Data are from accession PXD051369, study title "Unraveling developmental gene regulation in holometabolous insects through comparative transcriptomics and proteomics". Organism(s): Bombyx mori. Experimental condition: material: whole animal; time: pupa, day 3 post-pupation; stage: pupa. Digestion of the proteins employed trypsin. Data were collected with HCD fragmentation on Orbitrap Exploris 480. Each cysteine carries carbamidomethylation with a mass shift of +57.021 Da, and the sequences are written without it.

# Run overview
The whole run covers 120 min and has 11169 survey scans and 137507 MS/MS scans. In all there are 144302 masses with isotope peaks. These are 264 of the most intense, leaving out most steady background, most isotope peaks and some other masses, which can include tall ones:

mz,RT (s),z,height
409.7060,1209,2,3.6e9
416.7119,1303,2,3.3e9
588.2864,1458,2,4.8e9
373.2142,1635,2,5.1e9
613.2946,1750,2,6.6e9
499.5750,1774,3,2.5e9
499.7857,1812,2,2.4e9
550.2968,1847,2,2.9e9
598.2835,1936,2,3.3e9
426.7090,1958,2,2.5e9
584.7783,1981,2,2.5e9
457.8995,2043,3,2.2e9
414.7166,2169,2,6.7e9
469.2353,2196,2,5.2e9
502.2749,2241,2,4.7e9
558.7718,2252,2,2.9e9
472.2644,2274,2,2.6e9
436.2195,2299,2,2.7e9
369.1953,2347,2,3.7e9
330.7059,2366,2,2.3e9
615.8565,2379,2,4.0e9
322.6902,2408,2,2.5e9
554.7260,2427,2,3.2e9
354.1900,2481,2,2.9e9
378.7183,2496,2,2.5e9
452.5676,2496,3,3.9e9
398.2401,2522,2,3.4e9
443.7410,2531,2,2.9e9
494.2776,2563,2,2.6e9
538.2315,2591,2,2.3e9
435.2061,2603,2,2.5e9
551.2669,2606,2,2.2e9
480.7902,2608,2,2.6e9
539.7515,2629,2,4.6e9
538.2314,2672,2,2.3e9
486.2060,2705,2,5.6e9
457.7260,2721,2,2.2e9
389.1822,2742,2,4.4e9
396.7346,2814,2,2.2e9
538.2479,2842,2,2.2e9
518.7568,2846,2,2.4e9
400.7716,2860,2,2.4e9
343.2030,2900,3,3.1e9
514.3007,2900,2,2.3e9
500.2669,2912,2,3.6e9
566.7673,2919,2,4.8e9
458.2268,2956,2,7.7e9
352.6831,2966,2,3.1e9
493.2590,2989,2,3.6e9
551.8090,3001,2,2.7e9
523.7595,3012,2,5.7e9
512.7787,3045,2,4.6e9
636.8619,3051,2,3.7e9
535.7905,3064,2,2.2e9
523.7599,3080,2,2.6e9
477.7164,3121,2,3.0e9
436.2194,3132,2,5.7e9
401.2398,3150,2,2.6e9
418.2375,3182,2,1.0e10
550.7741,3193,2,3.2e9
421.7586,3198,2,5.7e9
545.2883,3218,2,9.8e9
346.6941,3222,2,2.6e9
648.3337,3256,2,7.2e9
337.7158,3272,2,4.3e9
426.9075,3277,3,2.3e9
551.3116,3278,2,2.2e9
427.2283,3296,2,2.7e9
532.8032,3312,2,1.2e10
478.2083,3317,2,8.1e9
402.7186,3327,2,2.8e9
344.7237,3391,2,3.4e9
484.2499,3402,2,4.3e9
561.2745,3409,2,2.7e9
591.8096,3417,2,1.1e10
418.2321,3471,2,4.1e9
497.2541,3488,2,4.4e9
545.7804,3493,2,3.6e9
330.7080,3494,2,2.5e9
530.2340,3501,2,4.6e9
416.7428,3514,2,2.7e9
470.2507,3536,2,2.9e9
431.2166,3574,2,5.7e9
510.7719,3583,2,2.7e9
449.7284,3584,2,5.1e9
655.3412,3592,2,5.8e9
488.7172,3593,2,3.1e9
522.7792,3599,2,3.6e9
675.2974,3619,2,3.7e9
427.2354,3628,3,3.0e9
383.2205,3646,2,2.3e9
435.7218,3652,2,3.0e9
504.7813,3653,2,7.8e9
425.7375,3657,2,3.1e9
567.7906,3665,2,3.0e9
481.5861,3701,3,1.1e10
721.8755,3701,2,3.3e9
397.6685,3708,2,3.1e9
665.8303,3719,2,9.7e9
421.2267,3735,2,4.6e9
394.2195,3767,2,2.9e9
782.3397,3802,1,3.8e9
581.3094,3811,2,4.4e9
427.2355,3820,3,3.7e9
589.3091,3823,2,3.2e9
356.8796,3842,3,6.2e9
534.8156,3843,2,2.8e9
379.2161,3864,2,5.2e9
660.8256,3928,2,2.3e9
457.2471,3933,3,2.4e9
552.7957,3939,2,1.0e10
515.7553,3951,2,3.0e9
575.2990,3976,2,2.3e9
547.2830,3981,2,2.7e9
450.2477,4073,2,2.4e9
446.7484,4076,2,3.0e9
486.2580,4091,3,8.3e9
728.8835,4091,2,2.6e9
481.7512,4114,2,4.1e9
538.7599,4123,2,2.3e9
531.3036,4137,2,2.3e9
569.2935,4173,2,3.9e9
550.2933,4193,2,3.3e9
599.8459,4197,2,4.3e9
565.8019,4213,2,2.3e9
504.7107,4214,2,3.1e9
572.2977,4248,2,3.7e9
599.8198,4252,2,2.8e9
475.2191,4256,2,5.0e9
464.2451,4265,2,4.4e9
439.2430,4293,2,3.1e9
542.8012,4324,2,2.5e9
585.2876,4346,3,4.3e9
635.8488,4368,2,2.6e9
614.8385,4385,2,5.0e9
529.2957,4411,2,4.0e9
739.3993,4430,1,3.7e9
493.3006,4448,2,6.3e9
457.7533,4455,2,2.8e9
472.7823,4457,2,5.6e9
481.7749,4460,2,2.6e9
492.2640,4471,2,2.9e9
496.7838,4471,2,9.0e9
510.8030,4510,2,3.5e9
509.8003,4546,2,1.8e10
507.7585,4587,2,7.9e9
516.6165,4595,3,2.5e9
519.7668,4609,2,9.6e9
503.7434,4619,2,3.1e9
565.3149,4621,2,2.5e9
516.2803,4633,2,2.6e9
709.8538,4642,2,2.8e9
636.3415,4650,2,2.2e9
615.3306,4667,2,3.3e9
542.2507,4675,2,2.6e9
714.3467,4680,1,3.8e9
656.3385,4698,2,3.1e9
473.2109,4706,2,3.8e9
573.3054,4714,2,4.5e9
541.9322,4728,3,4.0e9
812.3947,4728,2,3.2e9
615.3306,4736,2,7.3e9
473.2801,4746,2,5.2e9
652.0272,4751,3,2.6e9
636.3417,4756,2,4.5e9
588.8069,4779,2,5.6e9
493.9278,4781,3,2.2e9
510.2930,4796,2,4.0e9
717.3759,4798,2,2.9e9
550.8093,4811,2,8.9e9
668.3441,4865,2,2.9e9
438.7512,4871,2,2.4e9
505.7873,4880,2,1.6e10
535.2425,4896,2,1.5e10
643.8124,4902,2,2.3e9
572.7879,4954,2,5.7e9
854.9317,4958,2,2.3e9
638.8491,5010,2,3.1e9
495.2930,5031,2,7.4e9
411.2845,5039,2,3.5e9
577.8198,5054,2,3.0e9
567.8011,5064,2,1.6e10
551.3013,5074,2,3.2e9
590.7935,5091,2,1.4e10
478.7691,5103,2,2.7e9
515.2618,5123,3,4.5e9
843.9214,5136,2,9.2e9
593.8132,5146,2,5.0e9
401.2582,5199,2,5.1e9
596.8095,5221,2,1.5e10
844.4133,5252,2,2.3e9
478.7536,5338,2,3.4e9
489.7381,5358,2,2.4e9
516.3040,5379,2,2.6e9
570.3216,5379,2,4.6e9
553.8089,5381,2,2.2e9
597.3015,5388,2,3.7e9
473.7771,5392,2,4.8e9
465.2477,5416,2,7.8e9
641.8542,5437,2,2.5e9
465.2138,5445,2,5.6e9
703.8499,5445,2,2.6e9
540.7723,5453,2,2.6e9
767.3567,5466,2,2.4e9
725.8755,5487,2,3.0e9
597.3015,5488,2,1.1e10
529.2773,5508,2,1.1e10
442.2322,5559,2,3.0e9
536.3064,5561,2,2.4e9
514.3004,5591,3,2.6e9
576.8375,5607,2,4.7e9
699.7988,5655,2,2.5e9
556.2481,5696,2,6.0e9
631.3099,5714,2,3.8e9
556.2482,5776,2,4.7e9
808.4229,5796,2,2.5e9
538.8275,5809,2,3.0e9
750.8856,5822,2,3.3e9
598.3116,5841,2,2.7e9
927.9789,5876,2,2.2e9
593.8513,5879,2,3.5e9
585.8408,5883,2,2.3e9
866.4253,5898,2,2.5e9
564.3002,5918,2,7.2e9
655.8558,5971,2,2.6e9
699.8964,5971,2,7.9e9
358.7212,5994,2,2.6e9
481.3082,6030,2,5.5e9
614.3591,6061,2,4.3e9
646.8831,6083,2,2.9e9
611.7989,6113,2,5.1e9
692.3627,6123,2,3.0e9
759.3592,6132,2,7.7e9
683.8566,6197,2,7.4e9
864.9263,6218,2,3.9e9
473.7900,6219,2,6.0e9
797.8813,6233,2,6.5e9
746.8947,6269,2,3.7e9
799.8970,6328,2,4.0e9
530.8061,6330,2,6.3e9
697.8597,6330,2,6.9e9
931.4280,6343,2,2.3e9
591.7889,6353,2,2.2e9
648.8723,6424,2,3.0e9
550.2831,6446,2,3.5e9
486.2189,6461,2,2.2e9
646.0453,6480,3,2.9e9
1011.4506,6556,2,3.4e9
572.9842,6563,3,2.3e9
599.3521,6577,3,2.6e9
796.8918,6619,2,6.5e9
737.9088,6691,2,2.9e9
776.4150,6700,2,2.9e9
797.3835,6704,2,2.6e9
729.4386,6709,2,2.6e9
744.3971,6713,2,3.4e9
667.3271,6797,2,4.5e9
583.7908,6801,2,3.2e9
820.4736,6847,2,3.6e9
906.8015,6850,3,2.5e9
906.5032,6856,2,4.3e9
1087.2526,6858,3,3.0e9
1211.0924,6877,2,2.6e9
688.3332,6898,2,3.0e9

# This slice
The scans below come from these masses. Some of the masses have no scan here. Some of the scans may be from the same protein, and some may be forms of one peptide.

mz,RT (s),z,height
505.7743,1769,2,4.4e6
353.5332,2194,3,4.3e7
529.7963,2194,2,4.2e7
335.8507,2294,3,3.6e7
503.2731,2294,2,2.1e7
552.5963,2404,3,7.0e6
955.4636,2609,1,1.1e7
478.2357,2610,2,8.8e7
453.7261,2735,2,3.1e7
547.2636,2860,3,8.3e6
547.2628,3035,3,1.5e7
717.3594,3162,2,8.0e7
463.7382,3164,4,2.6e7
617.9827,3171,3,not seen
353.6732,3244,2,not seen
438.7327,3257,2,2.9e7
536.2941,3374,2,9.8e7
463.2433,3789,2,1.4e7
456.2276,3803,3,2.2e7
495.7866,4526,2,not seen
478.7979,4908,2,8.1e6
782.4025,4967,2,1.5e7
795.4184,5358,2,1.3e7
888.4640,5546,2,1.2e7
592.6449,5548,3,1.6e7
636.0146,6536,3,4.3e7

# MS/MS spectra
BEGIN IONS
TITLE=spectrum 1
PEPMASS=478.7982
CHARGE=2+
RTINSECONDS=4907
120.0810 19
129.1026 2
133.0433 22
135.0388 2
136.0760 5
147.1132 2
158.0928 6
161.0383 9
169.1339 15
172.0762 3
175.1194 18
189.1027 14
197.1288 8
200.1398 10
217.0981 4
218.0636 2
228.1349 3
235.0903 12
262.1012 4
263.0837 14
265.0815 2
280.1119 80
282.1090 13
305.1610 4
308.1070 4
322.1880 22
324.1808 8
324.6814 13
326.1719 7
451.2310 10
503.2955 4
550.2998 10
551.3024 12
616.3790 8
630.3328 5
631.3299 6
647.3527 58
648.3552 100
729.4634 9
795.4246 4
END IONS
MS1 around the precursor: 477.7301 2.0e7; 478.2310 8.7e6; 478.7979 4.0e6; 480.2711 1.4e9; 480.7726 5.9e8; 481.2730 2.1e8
Marked peaks:
* 158.0928 = y1-NH3
* 175.1194 = y1
* 200.1398 = a2
* 228.1349 = b2
* 503.2955 = y4
* 616.3790 = y5
* 729.4634 = y6
ID: NLLLSLQR 0.90
Protein: GATOR complex protein MIOS (A0A8R2QTC1)

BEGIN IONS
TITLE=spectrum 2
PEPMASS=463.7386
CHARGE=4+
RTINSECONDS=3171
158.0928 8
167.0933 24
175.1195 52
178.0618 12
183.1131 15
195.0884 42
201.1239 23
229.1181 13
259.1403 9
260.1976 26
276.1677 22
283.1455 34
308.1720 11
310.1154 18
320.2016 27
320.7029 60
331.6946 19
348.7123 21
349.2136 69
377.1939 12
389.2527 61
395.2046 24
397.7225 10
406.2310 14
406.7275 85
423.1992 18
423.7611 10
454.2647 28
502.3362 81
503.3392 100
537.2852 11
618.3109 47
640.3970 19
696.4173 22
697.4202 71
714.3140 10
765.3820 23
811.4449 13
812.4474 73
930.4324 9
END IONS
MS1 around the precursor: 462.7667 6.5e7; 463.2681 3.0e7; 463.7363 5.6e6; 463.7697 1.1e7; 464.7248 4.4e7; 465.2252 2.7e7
Marked peaks:
* 158.0928 = y1-NH3
* 175.1195 = y1
* 276.1677 = b5++
* 930.4324 = y8
ID: VPTRPGNTVFGGHNWGR 0.60; or something else 0.40
Protein: Derlin (693079, Q2F6B5), if the peptide is right

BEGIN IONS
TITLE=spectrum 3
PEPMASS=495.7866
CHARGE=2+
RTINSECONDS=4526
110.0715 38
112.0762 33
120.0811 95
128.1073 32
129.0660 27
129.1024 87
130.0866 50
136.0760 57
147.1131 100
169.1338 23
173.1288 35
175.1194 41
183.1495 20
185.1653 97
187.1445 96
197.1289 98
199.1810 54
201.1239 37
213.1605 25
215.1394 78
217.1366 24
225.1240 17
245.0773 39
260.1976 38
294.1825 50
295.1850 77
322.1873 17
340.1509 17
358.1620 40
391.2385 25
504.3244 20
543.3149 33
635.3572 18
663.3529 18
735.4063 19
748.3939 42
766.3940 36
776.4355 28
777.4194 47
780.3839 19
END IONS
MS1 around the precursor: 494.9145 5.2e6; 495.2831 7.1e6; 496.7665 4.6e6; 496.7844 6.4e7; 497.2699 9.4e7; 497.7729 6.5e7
Marked peaks:
* 129.1024 = y1-H2O
* 130.0866 = y1-NH3
* 147.1131 = y1
* 187.1445 = a2
* 197.1289 = b2-H2O
* 215.1394 = b2
* 260.1976 = y2
* 663.3529 = y6
* 776.4355 = y7
ID: TLLASMNLK 0.95
Protein: GATOR complex protein MIOS (A0A8R2QTC1)

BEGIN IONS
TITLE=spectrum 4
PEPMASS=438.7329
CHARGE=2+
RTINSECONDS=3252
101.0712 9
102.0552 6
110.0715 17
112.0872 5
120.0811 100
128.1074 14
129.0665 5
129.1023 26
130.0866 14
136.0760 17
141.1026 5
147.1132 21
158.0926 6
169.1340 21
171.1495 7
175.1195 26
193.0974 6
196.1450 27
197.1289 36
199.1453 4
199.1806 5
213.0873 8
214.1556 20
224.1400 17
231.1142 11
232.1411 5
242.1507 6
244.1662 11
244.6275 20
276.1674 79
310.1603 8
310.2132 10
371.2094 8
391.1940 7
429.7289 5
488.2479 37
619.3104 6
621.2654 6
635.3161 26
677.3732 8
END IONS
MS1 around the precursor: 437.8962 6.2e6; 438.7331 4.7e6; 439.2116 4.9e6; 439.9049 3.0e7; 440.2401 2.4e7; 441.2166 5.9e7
Marked peaks:
* 101.0712 = a1
* 112.0872 = imm. R-NH3
* 120.0811 = imm. F
* 158.0926 = y1-NH3
* 175.1195 = y1
* 213.0873 = int(PD)
* 214.1556 = a2
* 224.1400 = b2-H2O
* 242.1507 = b2
* 244.6275 = y4++
* 276.1674 = y2
* 371.2094 = b3-H2O
* 391.1940 = y3
* 429.7289 = prec-H2O++
* 488.2479 = y4
* 635.3161 = y5
ID: QLFPDTR 0.98
Protein: Derlin (693079, Q2F6B5)

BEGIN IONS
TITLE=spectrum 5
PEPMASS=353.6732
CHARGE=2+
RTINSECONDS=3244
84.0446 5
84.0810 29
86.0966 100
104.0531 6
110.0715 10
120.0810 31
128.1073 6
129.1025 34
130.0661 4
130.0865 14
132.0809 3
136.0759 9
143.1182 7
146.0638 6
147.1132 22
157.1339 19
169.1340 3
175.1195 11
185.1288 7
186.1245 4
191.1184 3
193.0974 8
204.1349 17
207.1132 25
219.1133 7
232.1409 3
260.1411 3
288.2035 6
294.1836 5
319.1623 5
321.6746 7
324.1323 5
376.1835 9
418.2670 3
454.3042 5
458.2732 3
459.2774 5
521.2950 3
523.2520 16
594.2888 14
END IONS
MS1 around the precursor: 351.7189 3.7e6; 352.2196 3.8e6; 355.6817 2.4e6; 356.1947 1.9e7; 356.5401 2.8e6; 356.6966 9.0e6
Marked peaks: nothing assigned
ID: not identified

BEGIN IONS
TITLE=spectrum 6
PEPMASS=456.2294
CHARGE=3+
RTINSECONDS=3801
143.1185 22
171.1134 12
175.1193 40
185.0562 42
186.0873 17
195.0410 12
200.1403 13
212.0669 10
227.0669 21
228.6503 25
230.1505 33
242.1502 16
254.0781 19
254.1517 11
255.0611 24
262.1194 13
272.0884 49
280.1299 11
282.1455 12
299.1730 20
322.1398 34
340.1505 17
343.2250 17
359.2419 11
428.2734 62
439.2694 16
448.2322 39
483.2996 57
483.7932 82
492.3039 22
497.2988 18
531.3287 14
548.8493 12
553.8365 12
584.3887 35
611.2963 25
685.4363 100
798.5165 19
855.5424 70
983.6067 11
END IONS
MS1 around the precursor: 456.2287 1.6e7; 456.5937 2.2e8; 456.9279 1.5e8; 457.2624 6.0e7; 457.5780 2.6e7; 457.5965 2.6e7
Marked peaks: nothing assigned
ID: no peptide assigned

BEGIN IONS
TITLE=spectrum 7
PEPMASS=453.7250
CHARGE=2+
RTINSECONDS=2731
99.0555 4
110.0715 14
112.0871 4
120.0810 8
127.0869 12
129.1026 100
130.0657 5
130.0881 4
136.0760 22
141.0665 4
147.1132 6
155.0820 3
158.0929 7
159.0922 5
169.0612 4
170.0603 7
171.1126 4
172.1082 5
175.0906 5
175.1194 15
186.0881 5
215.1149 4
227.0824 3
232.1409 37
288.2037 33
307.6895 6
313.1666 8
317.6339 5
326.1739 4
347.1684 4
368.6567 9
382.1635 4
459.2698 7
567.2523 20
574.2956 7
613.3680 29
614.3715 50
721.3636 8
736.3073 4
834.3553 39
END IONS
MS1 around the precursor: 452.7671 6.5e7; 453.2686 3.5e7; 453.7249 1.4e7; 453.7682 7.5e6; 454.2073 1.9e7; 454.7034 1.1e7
Marked peaks:
* 112.0871 = imm. R-NH3
* 120.0810 = imm. F
* 158.0929 = a2
* 169.0612 = b2-NH3
* 175.1194 = y1
* 186.0881 = b2
* 215.1149 = y2-NH3
* 232.1409 = y2
* 459.2698 = y4
* 574.2956 = y5
* 721.3636 = y6
ID: ANFDNLGR 0.90
Protein: Bmp0909-12 (778488, Q0MS57)

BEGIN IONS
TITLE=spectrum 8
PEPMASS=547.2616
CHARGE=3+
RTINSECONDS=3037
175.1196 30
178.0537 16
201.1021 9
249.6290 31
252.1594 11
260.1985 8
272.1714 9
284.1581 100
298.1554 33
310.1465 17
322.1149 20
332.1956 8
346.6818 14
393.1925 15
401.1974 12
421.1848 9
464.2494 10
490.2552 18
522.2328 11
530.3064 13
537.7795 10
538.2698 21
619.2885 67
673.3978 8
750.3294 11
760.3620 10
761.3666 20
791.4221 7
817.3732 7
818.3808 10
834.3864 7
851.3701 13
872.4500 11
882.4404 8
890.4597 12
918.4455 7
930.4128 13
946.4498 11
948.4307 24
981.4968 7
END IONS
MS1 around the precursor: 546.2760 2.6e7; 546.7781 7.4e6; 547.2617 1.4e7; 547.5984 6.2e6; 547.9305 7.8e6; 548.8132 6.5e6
Marked peaks:
* 175.1196 = y1
* 201.1021 = b3++
* 249.6290 = b4++
* 298.1554 = b5++
* 310.1465 = y5++
* 346.6818 = b6++
* 393.1925 = y3
* 401.1974 = b3
* 522.2328 = y4
* 619.2885 = y5
* 750.3294 = y6
* 851.3701 = y7
* 872.4500 = b8-H2O
* 890.4597 = b8
* 930.4128 = y8-H2O
* 948.4307 = y8
ID: M[+15.9949]PRPPPPTMPESMR 0.99
Protein: Phosphate carrier protein, mitochondrial (733022, Q1HPL2)

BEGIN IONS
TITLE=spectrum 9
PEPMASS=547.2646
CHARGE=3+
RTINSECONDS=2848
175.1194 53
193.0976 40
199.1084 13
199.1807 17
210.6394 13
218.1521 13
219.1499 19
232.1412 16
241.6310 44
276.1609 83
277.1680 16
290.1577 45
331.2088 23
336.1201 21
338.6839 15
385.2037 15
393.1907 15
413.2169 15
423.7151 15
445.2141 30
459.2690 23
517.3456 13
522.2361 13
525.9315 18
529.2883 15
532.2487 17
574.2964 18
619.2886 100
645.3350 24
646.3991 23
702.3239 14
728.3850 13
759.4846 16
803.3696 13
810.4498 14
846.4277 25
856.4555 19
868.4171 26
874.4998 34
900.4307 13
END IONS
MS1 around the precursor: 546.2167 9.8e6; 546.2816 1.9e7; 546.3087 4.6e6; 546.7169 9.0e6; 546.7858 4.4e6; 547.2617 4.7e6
Same precursor as scan 8, but 3 min earlier. A modification may sit on another residue here, which would move the fragments between the two sites. Shared peaks include scan 8's y1, y3, y4 and y5.
Marked peaks:
* 175.1194 = y1
* 241.6310 = b4++
* 290.1577 = b5++
* 338.6839 = b6++
* 385.2037 = b3
* 393.1907 = y3
* 522.2361 = y4
* 525.9315 = prec-CH4SO+++
* 619.2886 = y5
* 702.3239 = y6-CH4SO
* 803.3696 = y7-CH4SO
* 856.4555 = b8-H2O
* 900.4307 = y8-CH4SO
ID: MPRPPPPTM[+15.9949]PESMR 0.99
Protein: Phosphate carrier protein, mitochondrial (733022, Q1HPL2)

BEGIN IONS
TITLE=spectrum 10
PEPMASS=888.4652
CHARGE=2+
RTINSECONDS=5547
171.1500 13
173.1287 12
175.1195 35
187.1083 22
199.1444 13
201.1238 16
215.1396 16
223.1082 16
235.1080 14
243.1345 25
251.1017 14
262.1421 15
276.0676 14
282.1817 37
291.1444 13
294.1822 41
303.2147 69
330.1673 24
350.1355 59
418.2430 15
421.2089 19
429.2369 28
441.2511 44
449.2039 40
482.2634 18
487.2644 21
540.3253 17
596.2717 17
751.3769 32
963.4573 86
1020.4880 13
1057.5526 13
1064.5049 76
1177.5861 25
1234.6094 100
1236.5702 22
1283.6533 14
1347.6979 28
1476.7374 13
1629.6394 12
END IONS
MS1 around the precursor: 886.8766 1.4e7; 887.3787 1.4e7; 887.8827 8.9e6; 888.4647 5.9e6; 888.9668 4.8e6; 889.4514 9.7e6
Marked peaks:
* 173.1287 = int(SI-CO)
* 175.1195 = y1
* 187.1083 = b2
* 201.1238 = int(SI)
* 215.1396 = int(IT)
* 243.1345 = int(IE)
* 282.1817 = b3-H2O
* 303.2147 = y2
* 330.1673 = int(SIE)
* 418.2430 = y3
* 429.2369 = b4
* 751.3769 = y6
* 963.4573 = y8
* 1064.5049 = y9
* 1177.5861 = y10
* 1234.6094 = y11
* 1347.6979 = y12
* 1476.7374 = y13
ID: VSIELGITPDFADDKR 0.99
Protein: Microvitellogenin-like (A0A8R2DNQ6)

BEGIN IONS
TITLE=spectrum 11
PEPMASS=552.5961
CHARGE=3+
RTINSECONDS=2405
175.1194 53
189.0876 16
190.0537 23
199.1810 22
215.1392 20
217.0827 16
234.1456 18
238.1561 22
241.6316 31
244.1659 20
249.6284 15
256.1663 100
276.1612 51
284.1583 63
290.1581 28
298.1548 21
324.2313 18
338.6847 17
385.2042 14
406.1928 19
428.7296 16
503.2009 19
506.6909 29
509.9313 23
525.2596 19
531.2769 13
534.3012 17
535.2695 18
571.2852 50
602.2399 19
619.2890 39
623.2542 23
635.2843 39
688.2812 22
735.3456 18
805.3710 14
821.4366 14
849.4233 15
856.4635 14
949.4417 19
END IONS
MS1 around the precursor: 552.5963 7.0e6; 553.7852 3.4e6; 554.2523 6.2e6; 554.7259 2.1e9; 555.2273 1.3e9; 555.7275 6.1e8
Against scan 9, this peptide measures about 15.99 Da heavier. The peaks in common include that scan's b3, b4++, b5++, b6++ and y1. Shifted by that mass: that scan's y5 to 635.2843.
Marked peaks:
* 175.1194 = y1
* 241.6316 = b4++
* 290.1581 = b5++
* 338.6847 = b6++
* 385.2042 = b3
* 428.7296 = b8-H2O++
* 571.2852 = y5-CH4SO
* 635.2843 = y5
ID: MPRPPPPTM[+15.9949]PESM[+15.9949]R 0.85; or M[+15.9949]PRPPPPTM[+15.9949]PESMR 0.05
The fragments leave the site open.
Protein: Phosphate carrier protein, mitochondrial (733022, Q1HPL2)

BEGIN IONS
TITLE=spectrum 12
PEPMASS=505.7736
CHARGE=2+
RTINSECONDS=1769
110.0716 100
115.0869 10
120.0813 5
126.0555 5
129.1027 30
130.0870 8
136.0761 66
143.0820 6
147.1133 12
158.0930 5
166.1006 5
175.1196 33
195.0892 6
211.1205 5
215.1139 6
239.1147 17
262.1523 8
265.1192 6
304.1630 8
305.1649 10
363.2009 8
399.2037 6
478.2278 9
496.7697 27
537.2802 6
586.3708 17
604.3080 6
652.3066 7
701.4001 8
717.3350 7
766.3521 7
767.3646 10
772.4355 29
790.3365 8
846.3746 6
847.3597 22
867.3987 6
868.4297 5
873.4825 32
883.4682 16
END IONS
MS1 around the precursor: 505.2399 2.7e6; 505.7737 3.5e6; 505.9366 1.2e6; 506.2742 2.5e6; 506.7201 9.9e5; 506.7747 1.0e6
Marked peaks:
* 110.0716 = imm. H
* 158.0930 = y1-NH3
* 175.1196 = y1
* 211.1205 = a2
* 239.1147 = b2
* 496.7697 = prec-H2O++
* 586.3708 = y5
* 701.4001 = y6
* 772.4355 = y7
* 873.4825 = y8
ID: HTADALVQR 0.99
Protein: GATOR complex protein MIOS (A0A8R2QTC1)

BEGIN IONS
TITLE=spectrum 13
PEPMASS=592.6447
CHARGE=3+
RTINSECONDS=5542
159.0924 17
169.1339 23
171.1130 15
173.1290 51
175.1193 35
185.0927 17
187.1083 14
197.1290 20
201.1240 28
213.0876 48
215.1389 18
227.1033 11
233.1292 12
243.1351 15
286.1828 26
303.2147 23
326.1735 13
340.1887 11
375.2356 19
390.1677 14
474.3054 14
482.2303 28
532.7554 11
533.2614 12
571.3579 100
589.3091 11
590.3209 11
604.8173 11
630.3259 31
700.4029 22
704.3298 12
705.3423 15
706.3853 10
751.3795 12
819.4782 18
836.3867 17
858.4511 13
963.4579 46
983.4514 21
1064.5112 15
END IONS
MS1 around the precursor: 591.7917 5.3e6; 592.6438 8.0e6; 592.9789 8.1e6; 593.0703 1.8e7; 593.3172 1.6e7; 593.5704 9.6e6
The same neutral mass as scan 10, at another charge and at about the same time. Recurring here: scan 10's b2, y1, y2, y6, y8 and y9.
Marked peaks:
* 175.1193 = y1
* 187.1083 = b2
* 286.1828 = y2-NH3
* 303.2147 = y2
* 482.2303 = y8++
* 532.7554 = y9++
* 533.2614 = y4
* 751.3795 = y6
* 963.4579 = y8
* 1064.5112 = y9
ID: VSIELGITPDFADDKR 0.90
Protein: Microvitellogenin-like (A0A8R2DNQ6)

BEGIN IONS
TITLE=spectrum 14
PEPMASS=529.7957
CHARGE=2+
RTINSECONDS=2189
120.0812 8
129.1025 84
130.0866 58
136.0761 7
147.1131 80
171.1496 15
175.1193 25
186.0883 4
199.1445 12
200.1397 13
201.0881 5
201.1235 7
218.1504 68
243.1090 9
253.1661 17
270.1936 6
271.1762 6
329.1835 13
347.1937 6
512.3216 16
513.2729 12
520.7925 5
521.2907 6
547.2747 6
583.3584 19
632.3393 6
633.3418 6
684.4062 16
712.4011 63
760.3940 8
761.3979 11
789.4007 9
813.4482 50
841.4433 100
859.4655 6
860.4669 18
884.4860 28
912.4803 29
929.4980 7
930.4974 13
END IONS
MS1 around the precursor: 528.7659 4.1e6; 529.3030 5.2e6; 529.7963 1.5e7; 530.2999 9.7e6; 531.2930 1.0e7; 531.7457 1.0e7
Marked peaks:
* 129.1025 = y1-H2O
* 130.0866 = y1-NH3
* 147.1131 = y1
* 200.1397 = y2-H2O
* 201.0881 = int(EA)
* 201.1235 = y2-NH3
* 218.1504 = y2
* 253.1661 = b2-NH3
* 270.1936 = b2
* 329.1835 = y3-H2O
* 347.1937 = y3
* 512.3216 = b4
* 520.7925 = prec-H2O++
* 521.2907 = prec-H2O++ isotope
* 547.2747 = y5
* 583.3584 = b5
* 684.4062 = a6
* 712.4011 = b6
* 789.4007 = y7
* 813.4482 = a7
* 841.4433 = b7
* 884.4860 = a8
* 912.4803 = b8
ID: LRLEAEEAK 0.99
Protein: Phosphate carrier protein, mitochondrial (733022, Q1HPL2)

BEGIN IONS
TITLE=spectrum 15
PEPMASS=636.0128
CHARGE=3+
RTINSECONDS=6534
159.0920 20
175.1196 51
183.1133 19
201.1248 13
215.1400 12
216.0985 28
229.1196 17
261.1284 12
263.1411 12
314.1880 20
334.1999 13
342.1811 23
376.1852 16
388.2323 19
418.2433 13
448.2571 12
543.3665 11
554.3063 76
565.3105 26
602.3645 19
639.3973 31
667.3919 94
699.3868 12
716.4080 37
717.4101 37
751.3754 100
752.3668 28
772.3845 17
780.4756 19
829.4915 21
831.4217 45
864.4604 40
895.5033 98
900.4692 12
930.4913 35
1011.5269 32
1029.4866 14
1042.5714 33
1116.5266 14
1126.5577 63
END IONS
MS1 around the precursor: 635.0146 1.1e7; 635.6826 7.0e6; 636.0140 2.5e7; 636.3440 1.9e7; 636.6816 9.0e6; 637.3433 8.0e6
Marked peaks:
* 175.1196 = y1
* 201.1248 = int(ID-CO)
* 229.1196 = int(ID)
* 334.1999 = b6++
* 376.1852 = int(IDF)
* 418.2433 = y3
* 448.2571 = b8++
* 554.3063 = b5
* 565.3105 = y4
* 639.3973 = a6
* 667.3919 = b6
* 751.3754 = y6
* 780.4756 = b7
* 864.4604 = y7
* 895.5033 = b8
* 1011.5269 = y8
* 1042.5714 = b9
* 1126.5577 = y9
ID: RPVSNLIDFLDAFKDR 0.99
Protein: Bmp0909-12 (778488, Q0MS57)

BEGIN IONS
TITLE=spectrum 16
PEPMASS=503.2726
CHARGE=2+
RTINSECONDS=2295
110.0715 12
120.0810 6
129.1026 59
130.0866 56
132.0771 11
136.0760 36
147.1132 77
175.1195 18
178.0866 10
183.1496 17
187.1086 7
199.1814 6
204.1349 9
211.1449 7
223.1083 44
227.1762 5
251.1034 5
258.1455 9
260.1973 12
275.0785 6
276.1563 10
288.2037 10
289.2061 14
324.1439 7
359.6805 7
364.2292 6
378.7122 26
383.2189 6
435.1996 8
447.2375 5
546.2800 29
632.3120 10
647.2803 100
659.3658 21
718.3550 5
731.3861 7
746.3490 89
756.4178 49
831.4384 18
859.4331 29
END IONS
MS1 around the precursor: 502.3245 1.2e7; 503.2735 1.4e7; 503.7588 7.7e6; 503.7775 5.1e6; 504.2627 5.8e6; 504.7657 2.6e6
Marked peaks:
* 129.1026 = y1-H2O
* 130.0866 = y1-NH3
* 136.0760 = imm. Y
* 147.1132 = y1
* 251.1034 = a2
* 260.1973 = y2
* 324.1439 = b5++
* 364.2292 = y6++
* 435.1996 = b3
* 647.2803 = b5
* 718.3550 = a6
* 746.3490 = b6
* 831.4384 = a7
* 859.4331 = b7
ID: YDRPDVIK 0.99
Protein: Microvitellogenin-like (A0A8R2DNQ6)
Looks chimeric with: SYPLYHAR [z=2] - y1 175.1195, y3 383.2189, y4 546.2800, y5 659.3658, y6 756.4178

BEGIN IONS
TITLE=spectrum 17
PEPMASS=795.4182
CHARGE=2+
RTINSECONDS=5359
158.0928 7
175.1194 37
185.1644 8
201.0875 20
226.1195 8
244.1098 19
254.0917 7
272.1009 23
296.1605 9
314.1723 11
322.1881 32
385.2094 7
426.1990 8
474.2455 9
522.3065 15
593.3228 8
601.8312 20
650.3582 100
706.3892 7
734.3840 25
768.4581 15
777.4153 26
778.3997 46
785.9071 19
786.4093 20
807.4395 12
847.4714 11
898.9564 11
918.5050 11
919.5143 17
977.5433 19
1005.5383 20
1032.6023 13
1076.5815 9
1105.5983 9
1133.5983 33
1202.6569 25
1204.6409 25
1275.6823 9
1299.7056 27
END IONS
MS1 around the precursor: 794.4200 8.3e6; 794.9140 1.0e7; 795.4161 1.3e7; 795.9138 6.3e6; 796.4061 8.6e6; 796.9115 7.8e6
Marked peaks:
* 158.0928 = y1-NH3
* 175.1194 = y1
* 201.0875 = b2
* 296.1605 = b3-H2O
* 314.1723 = b3
* 385.2094 = b4
* 522.3065 = y4
* 734.3840 = y6
* 786.4093 = prec-NH3++
* 847.4714 = y7
* 918.5050 = y8
* 919.5143 = y8 isotope
* 1005.5383 = y9
* 1076.5815 = y10
* 1133.5983 = y11
* 1204.6409 = y12
* 1275.6823 = y13
ID: EALAAGASALPDAYLR at M+1 0.90
Protein: GATOR complex protein MIOS (A0A8R2QTC1)

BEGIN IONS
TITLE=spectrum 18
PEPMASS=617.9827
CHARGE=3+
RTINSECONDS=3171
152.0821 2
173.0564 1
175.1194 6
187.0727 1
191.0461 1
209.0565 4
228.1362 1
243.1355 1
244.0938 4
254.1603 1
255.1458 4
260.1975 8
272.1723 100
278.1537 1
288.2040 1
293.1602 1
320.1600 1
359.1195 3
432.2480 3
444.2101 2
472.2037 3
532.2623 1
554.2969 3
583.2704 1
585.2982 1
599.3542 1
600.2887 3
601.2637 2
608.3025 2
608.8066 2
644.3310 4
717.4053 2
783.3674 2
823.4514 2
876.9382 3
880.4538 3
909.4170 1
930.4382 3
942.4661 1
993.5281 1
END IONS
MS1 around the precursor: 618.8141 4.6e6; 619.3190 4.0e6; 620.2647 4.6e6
Marked peaks:
* 175.1194 = y1
* 532.2623 = y4
* 783.3674 = y7
* 823.4514 = b8
* 876.9382 = y16++
* 930.4382 = y8
ID: VPTRPGNTVFGGHNWGR 0.90
Protein: Derlin (693079, Q2F6B5)

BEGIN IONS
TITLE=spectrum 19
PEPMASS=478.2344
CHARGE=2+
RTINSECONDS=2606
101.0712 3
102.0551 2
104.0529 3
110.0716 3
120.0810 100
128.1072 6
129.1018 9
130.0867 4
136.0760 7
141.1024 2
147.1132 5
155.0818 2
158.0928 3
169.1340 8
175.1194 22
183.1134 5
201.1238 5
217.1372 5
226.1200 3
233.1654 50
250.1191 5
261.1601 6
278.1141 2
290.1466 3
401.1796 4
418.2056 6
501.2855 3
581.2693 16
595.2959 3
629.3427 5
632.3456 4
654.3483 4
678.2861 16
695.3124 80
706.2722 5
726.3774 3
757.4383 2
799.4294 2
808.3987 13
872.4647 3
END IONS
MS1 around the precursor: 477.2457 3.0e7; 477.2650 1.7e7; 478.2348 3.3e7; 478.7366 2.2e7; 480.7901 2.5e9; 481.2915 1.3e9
Marked peaks:
* 101.0712 = imm. Q
* 120.0810 = imm. F
* 136.0760 = imm. Y
* 158.0928 = y1-NH3
* 175.1194 = y1
* 233.1654 = a2
* 250.1191 = int(NY-CO)
* 261.1601 = b2
* 278.1141 = int(NY)
* 290.1466 = y2
* 401.1796 = y3-NH3
* 418.2056 = y3
* 581.2693 = y4
* 678.2861 = y5-NH3
* 695.3124 = y5
* 808.3987 = y6
ID: FINYQDR 0.99
Protein: Microvitellogenin-like (A0A8R2DNQ6)

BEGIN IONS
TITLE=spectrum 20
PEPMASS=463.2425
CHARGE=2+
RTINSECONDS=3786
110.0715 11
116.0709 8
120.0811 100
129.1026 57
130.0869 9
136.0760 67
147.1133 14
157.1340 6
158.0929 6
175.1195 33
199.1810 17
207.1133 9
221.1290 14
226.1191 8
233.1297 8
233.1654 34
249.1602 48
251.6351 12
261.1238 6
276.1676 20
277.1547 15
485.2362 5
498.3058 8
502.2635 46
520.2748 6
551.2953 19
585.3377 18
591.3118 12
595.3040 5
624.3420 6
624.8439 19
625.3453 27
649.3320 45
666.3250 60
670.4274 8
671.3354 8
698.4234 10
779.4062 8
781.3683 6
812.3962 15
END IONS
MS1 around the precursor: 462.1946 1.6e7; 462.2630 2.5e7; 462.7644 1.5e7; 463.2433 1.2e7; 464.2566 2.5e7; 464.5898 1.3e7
Marked peaks:
* 120.0811 = imm. F
* 136.0760 = imm. Y
* 158.0929 = y1-NH3
* 175.1195 = y1
* 249.1602 = a2
* 251.6351 = y4++
* 276.1676 = y2
* 277.1547 = b2
* 485.2362 = y4-NH3
* 502.2635 = y4
* 649.3320 = y5
* 812.3962 = y6
ID: LYFPETR 0.99
Protein: Major facilitator superfamily (MFS) profile domain-containing protein (A0A8R2QYP9)

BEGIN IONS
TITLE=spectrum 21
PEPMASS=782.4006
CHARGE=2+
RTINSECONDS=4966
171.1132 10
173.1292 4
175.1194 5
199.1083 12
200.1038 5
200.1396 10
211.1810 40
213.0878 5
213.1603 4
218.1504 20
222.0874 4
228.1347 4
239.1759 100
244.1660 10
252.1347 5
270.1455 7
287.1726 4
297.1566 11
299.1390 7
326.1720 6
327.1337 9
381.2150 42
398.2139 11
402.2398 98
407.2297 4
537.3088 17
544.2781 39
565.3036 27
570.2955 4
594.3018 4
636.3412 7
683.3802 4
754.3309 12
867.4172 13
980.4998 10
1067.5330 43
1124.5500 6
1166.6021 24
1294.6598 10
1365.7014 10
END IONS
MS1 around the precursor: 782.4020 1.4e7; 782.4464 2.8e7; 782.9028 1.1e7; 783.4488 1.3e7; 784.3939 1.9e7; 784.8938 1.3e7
Marked peaks:
* 171.1132 = a2
* 175.1194 = y1
* 199.1083 = b2
* 252.1347 = b3-H2O
* 270.1455 = b3
* 297.1566 = int(PAQ)
* 594.3018 = y5
* 754.3309 = y6
* 867.4172 = y7
* 980.4998 = y8
* 1067.5330 = y9
* 1166.6021 = y10
* 1294.6598 = y11
* 1365.7014 = y12
ID: TPAQVSLLCSQGFR 0.99
Protein: Major facilitator superfamily (MFS) profile domain-containing protein (A0A8R2QYP9)

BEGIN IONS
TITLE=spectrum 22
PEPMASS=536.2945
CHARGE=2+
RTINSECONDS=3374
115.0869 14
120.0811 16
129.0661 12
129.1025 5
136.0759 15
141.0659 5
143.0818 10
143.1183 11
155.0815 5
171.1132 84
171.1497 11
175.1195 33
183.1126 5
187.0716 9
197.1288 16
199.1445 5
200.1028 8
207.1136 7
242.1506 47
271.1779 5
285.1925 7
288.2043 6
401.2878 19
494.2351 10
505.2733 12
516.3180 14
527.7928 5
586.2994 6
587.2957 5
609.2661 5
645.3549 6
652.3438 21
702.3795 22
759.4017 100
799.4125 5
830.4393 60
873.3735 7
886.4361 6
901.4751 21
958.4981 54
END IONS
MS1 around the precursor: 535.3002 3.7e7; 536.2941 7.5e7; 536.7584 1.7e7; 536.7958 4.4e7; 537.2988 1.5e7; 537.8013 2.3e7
Marked peaks:
* 115.0869 = int(AA-CO)
* 129.0661 = int(GA)
* 143.0818 = int(AA)
* 143.1183 = a2
* 171.1132 = b2
* 175.1195 = y1
* 187.0716 = int(GE)
* 200.1028 = int(GAA)
* 242.1506 = b3
* 271.1779 = y2-NH3
* 288.2043 = y2
* 401.2878 = y3
* 516.3180 = y4
* 645.3549 = y5
* 702.3795 = y6
* 759.4017 = y7
* 830.4393 = y8
* 901.4751 = y9
* 958.4981 = y10
ID: LGAAGGEDIIR 0.99
Protein: Microvitellogenin-like (A0A8R2DNQ6)

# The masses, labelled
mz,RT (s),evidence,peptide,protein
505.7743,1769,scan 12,HTADALVQR,GATOR complex protein MIOS (A0A8R2QTC1)
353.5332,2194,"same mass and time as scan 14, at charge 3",LRLEAEEAK,"Phosphate carrier protein, mitochondrial (Q1HPL2)"
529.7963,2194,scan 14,LRLEAEEAK,"Phosphate carrier protein, mitochondrial (Q1HPL2)"
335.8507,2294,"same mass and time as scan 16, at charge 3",YDRPDVIK,Microvitellogenin-like (A0A8R2DNQ6)
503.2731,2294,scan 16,YDRPDVIK,Microvitellogenin-like (A0A8R2DNQ6)
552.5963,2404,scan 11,MPRPPPPTM[+15.9949]PESM[+15.9949]R (site uncertain),"Phosphate carrier protein, mitochondrial (Q1HPL2)"
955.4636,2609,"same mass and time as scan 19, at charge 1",FINYQDR,Microvitellogenin-like (A0A8R2DNQ6)
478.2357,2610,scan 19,FINYQDR,Microvitellogenin-like (A0A8R2DNQ6)
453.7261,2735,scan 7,ANFDNLGR,Bmp0909-12 (Q0MS57)
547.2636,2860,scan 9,MPRPPPPTM[+15.9949]PESMR,"Phosphate carrier protein, mitochondrial (Q1HPL2)"
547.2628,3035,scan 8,M[+15.9949]PRPPPPTMPESMR,"Phosphate carrier protein, mitochondrial (Q1HPL2)"
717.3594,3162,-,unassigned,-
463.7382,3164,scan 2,VPTRPGNTVFGGHNWGR (uncertain),"Derlin (Q2F6B5), if the peptide is right"
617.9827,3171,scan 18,VPTRPGNTVFGGHNWGR,Derlin (Q2F6B5)
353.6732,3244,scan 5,unassigned,-
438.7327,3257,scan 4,QLFPDTR,Derlin (Q2F6B5)
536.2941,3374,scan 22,LGAAGGEDIIR,Microvitellogenin-like (A0A8R2DNQ6)
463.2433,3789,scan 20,LYFPETR,Major facilitator superfamily (MFS) profile domain-containing protein (A0A8R2QYP9)
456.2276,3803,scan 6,unassigned,-
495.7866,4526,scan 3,TLLASMNLK,GATOR complex protein MIOS (A0A8R2QTC1)
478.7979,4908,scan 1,NLLLSLQR,GATOR complex protein MIOS (A0A8R2QTC1)
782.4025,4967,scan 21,TPAQVSLLCSQGFR,Major facilitator superfamily (MFS) profile domain-containing protein (A0A8R2QYP9)
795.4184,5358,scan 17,EALAAGASALPDAYLR at M+1,GATOR complex protein MIOS (A0A8R2QTC1)
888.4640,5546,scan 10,VSIELGITPDFADDKR,Microvitellogenin-like (A0A8R2DNQ6)
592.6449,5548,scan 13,VSIELGITPDFADDKR,Microvitellogenin-like (A0A8R2DNQ6)
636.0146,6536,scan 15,RPVSNLIDFLDAFKDR,Bmp0909-12 (Q0MS57)

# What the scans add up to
- Scans 1, 3, 12 and 17: 4 peptides of GATOR complex protein MIOS (A0A8R2QTC1). These scans cover residues 190-198, 276-283, 574-589 and 647-655 of its 868 residues.
- Scans 4 and 18: 2 peptides of Derlin (693079, Q2F6B5). These scans cover residues 208-214 and 227-243 of its 250 residues. Scan 2 may belong here too.
- Scans 7 and 15: 2 peptides of Bmp0909-12 (778488, Q0MS57). These scans cover residues 164-179 and 206-213 of its 363 residues.
- Scans 8, 9, 11 and 14: 2 peptides of Phosphate carrier protein, mitochondrial (733022, Q1HPL2). These scans cover residues 334-356 of its 358 residues.
- Scans 10, 13, 16, 19 and 22: 4 peptides of Microvitellogenin-like (A0A8R2DNQ6). These scans cover residues 100-107, 128-138 and 156-178 of its 313 residues.
- Scans 20 and 21: 2 peptides of Major facilitator superfamily (MFS) profile domain-containing protein (A0A8R2QYP9). These scans cover residues 492-498 and 501-514 of its 528 residues.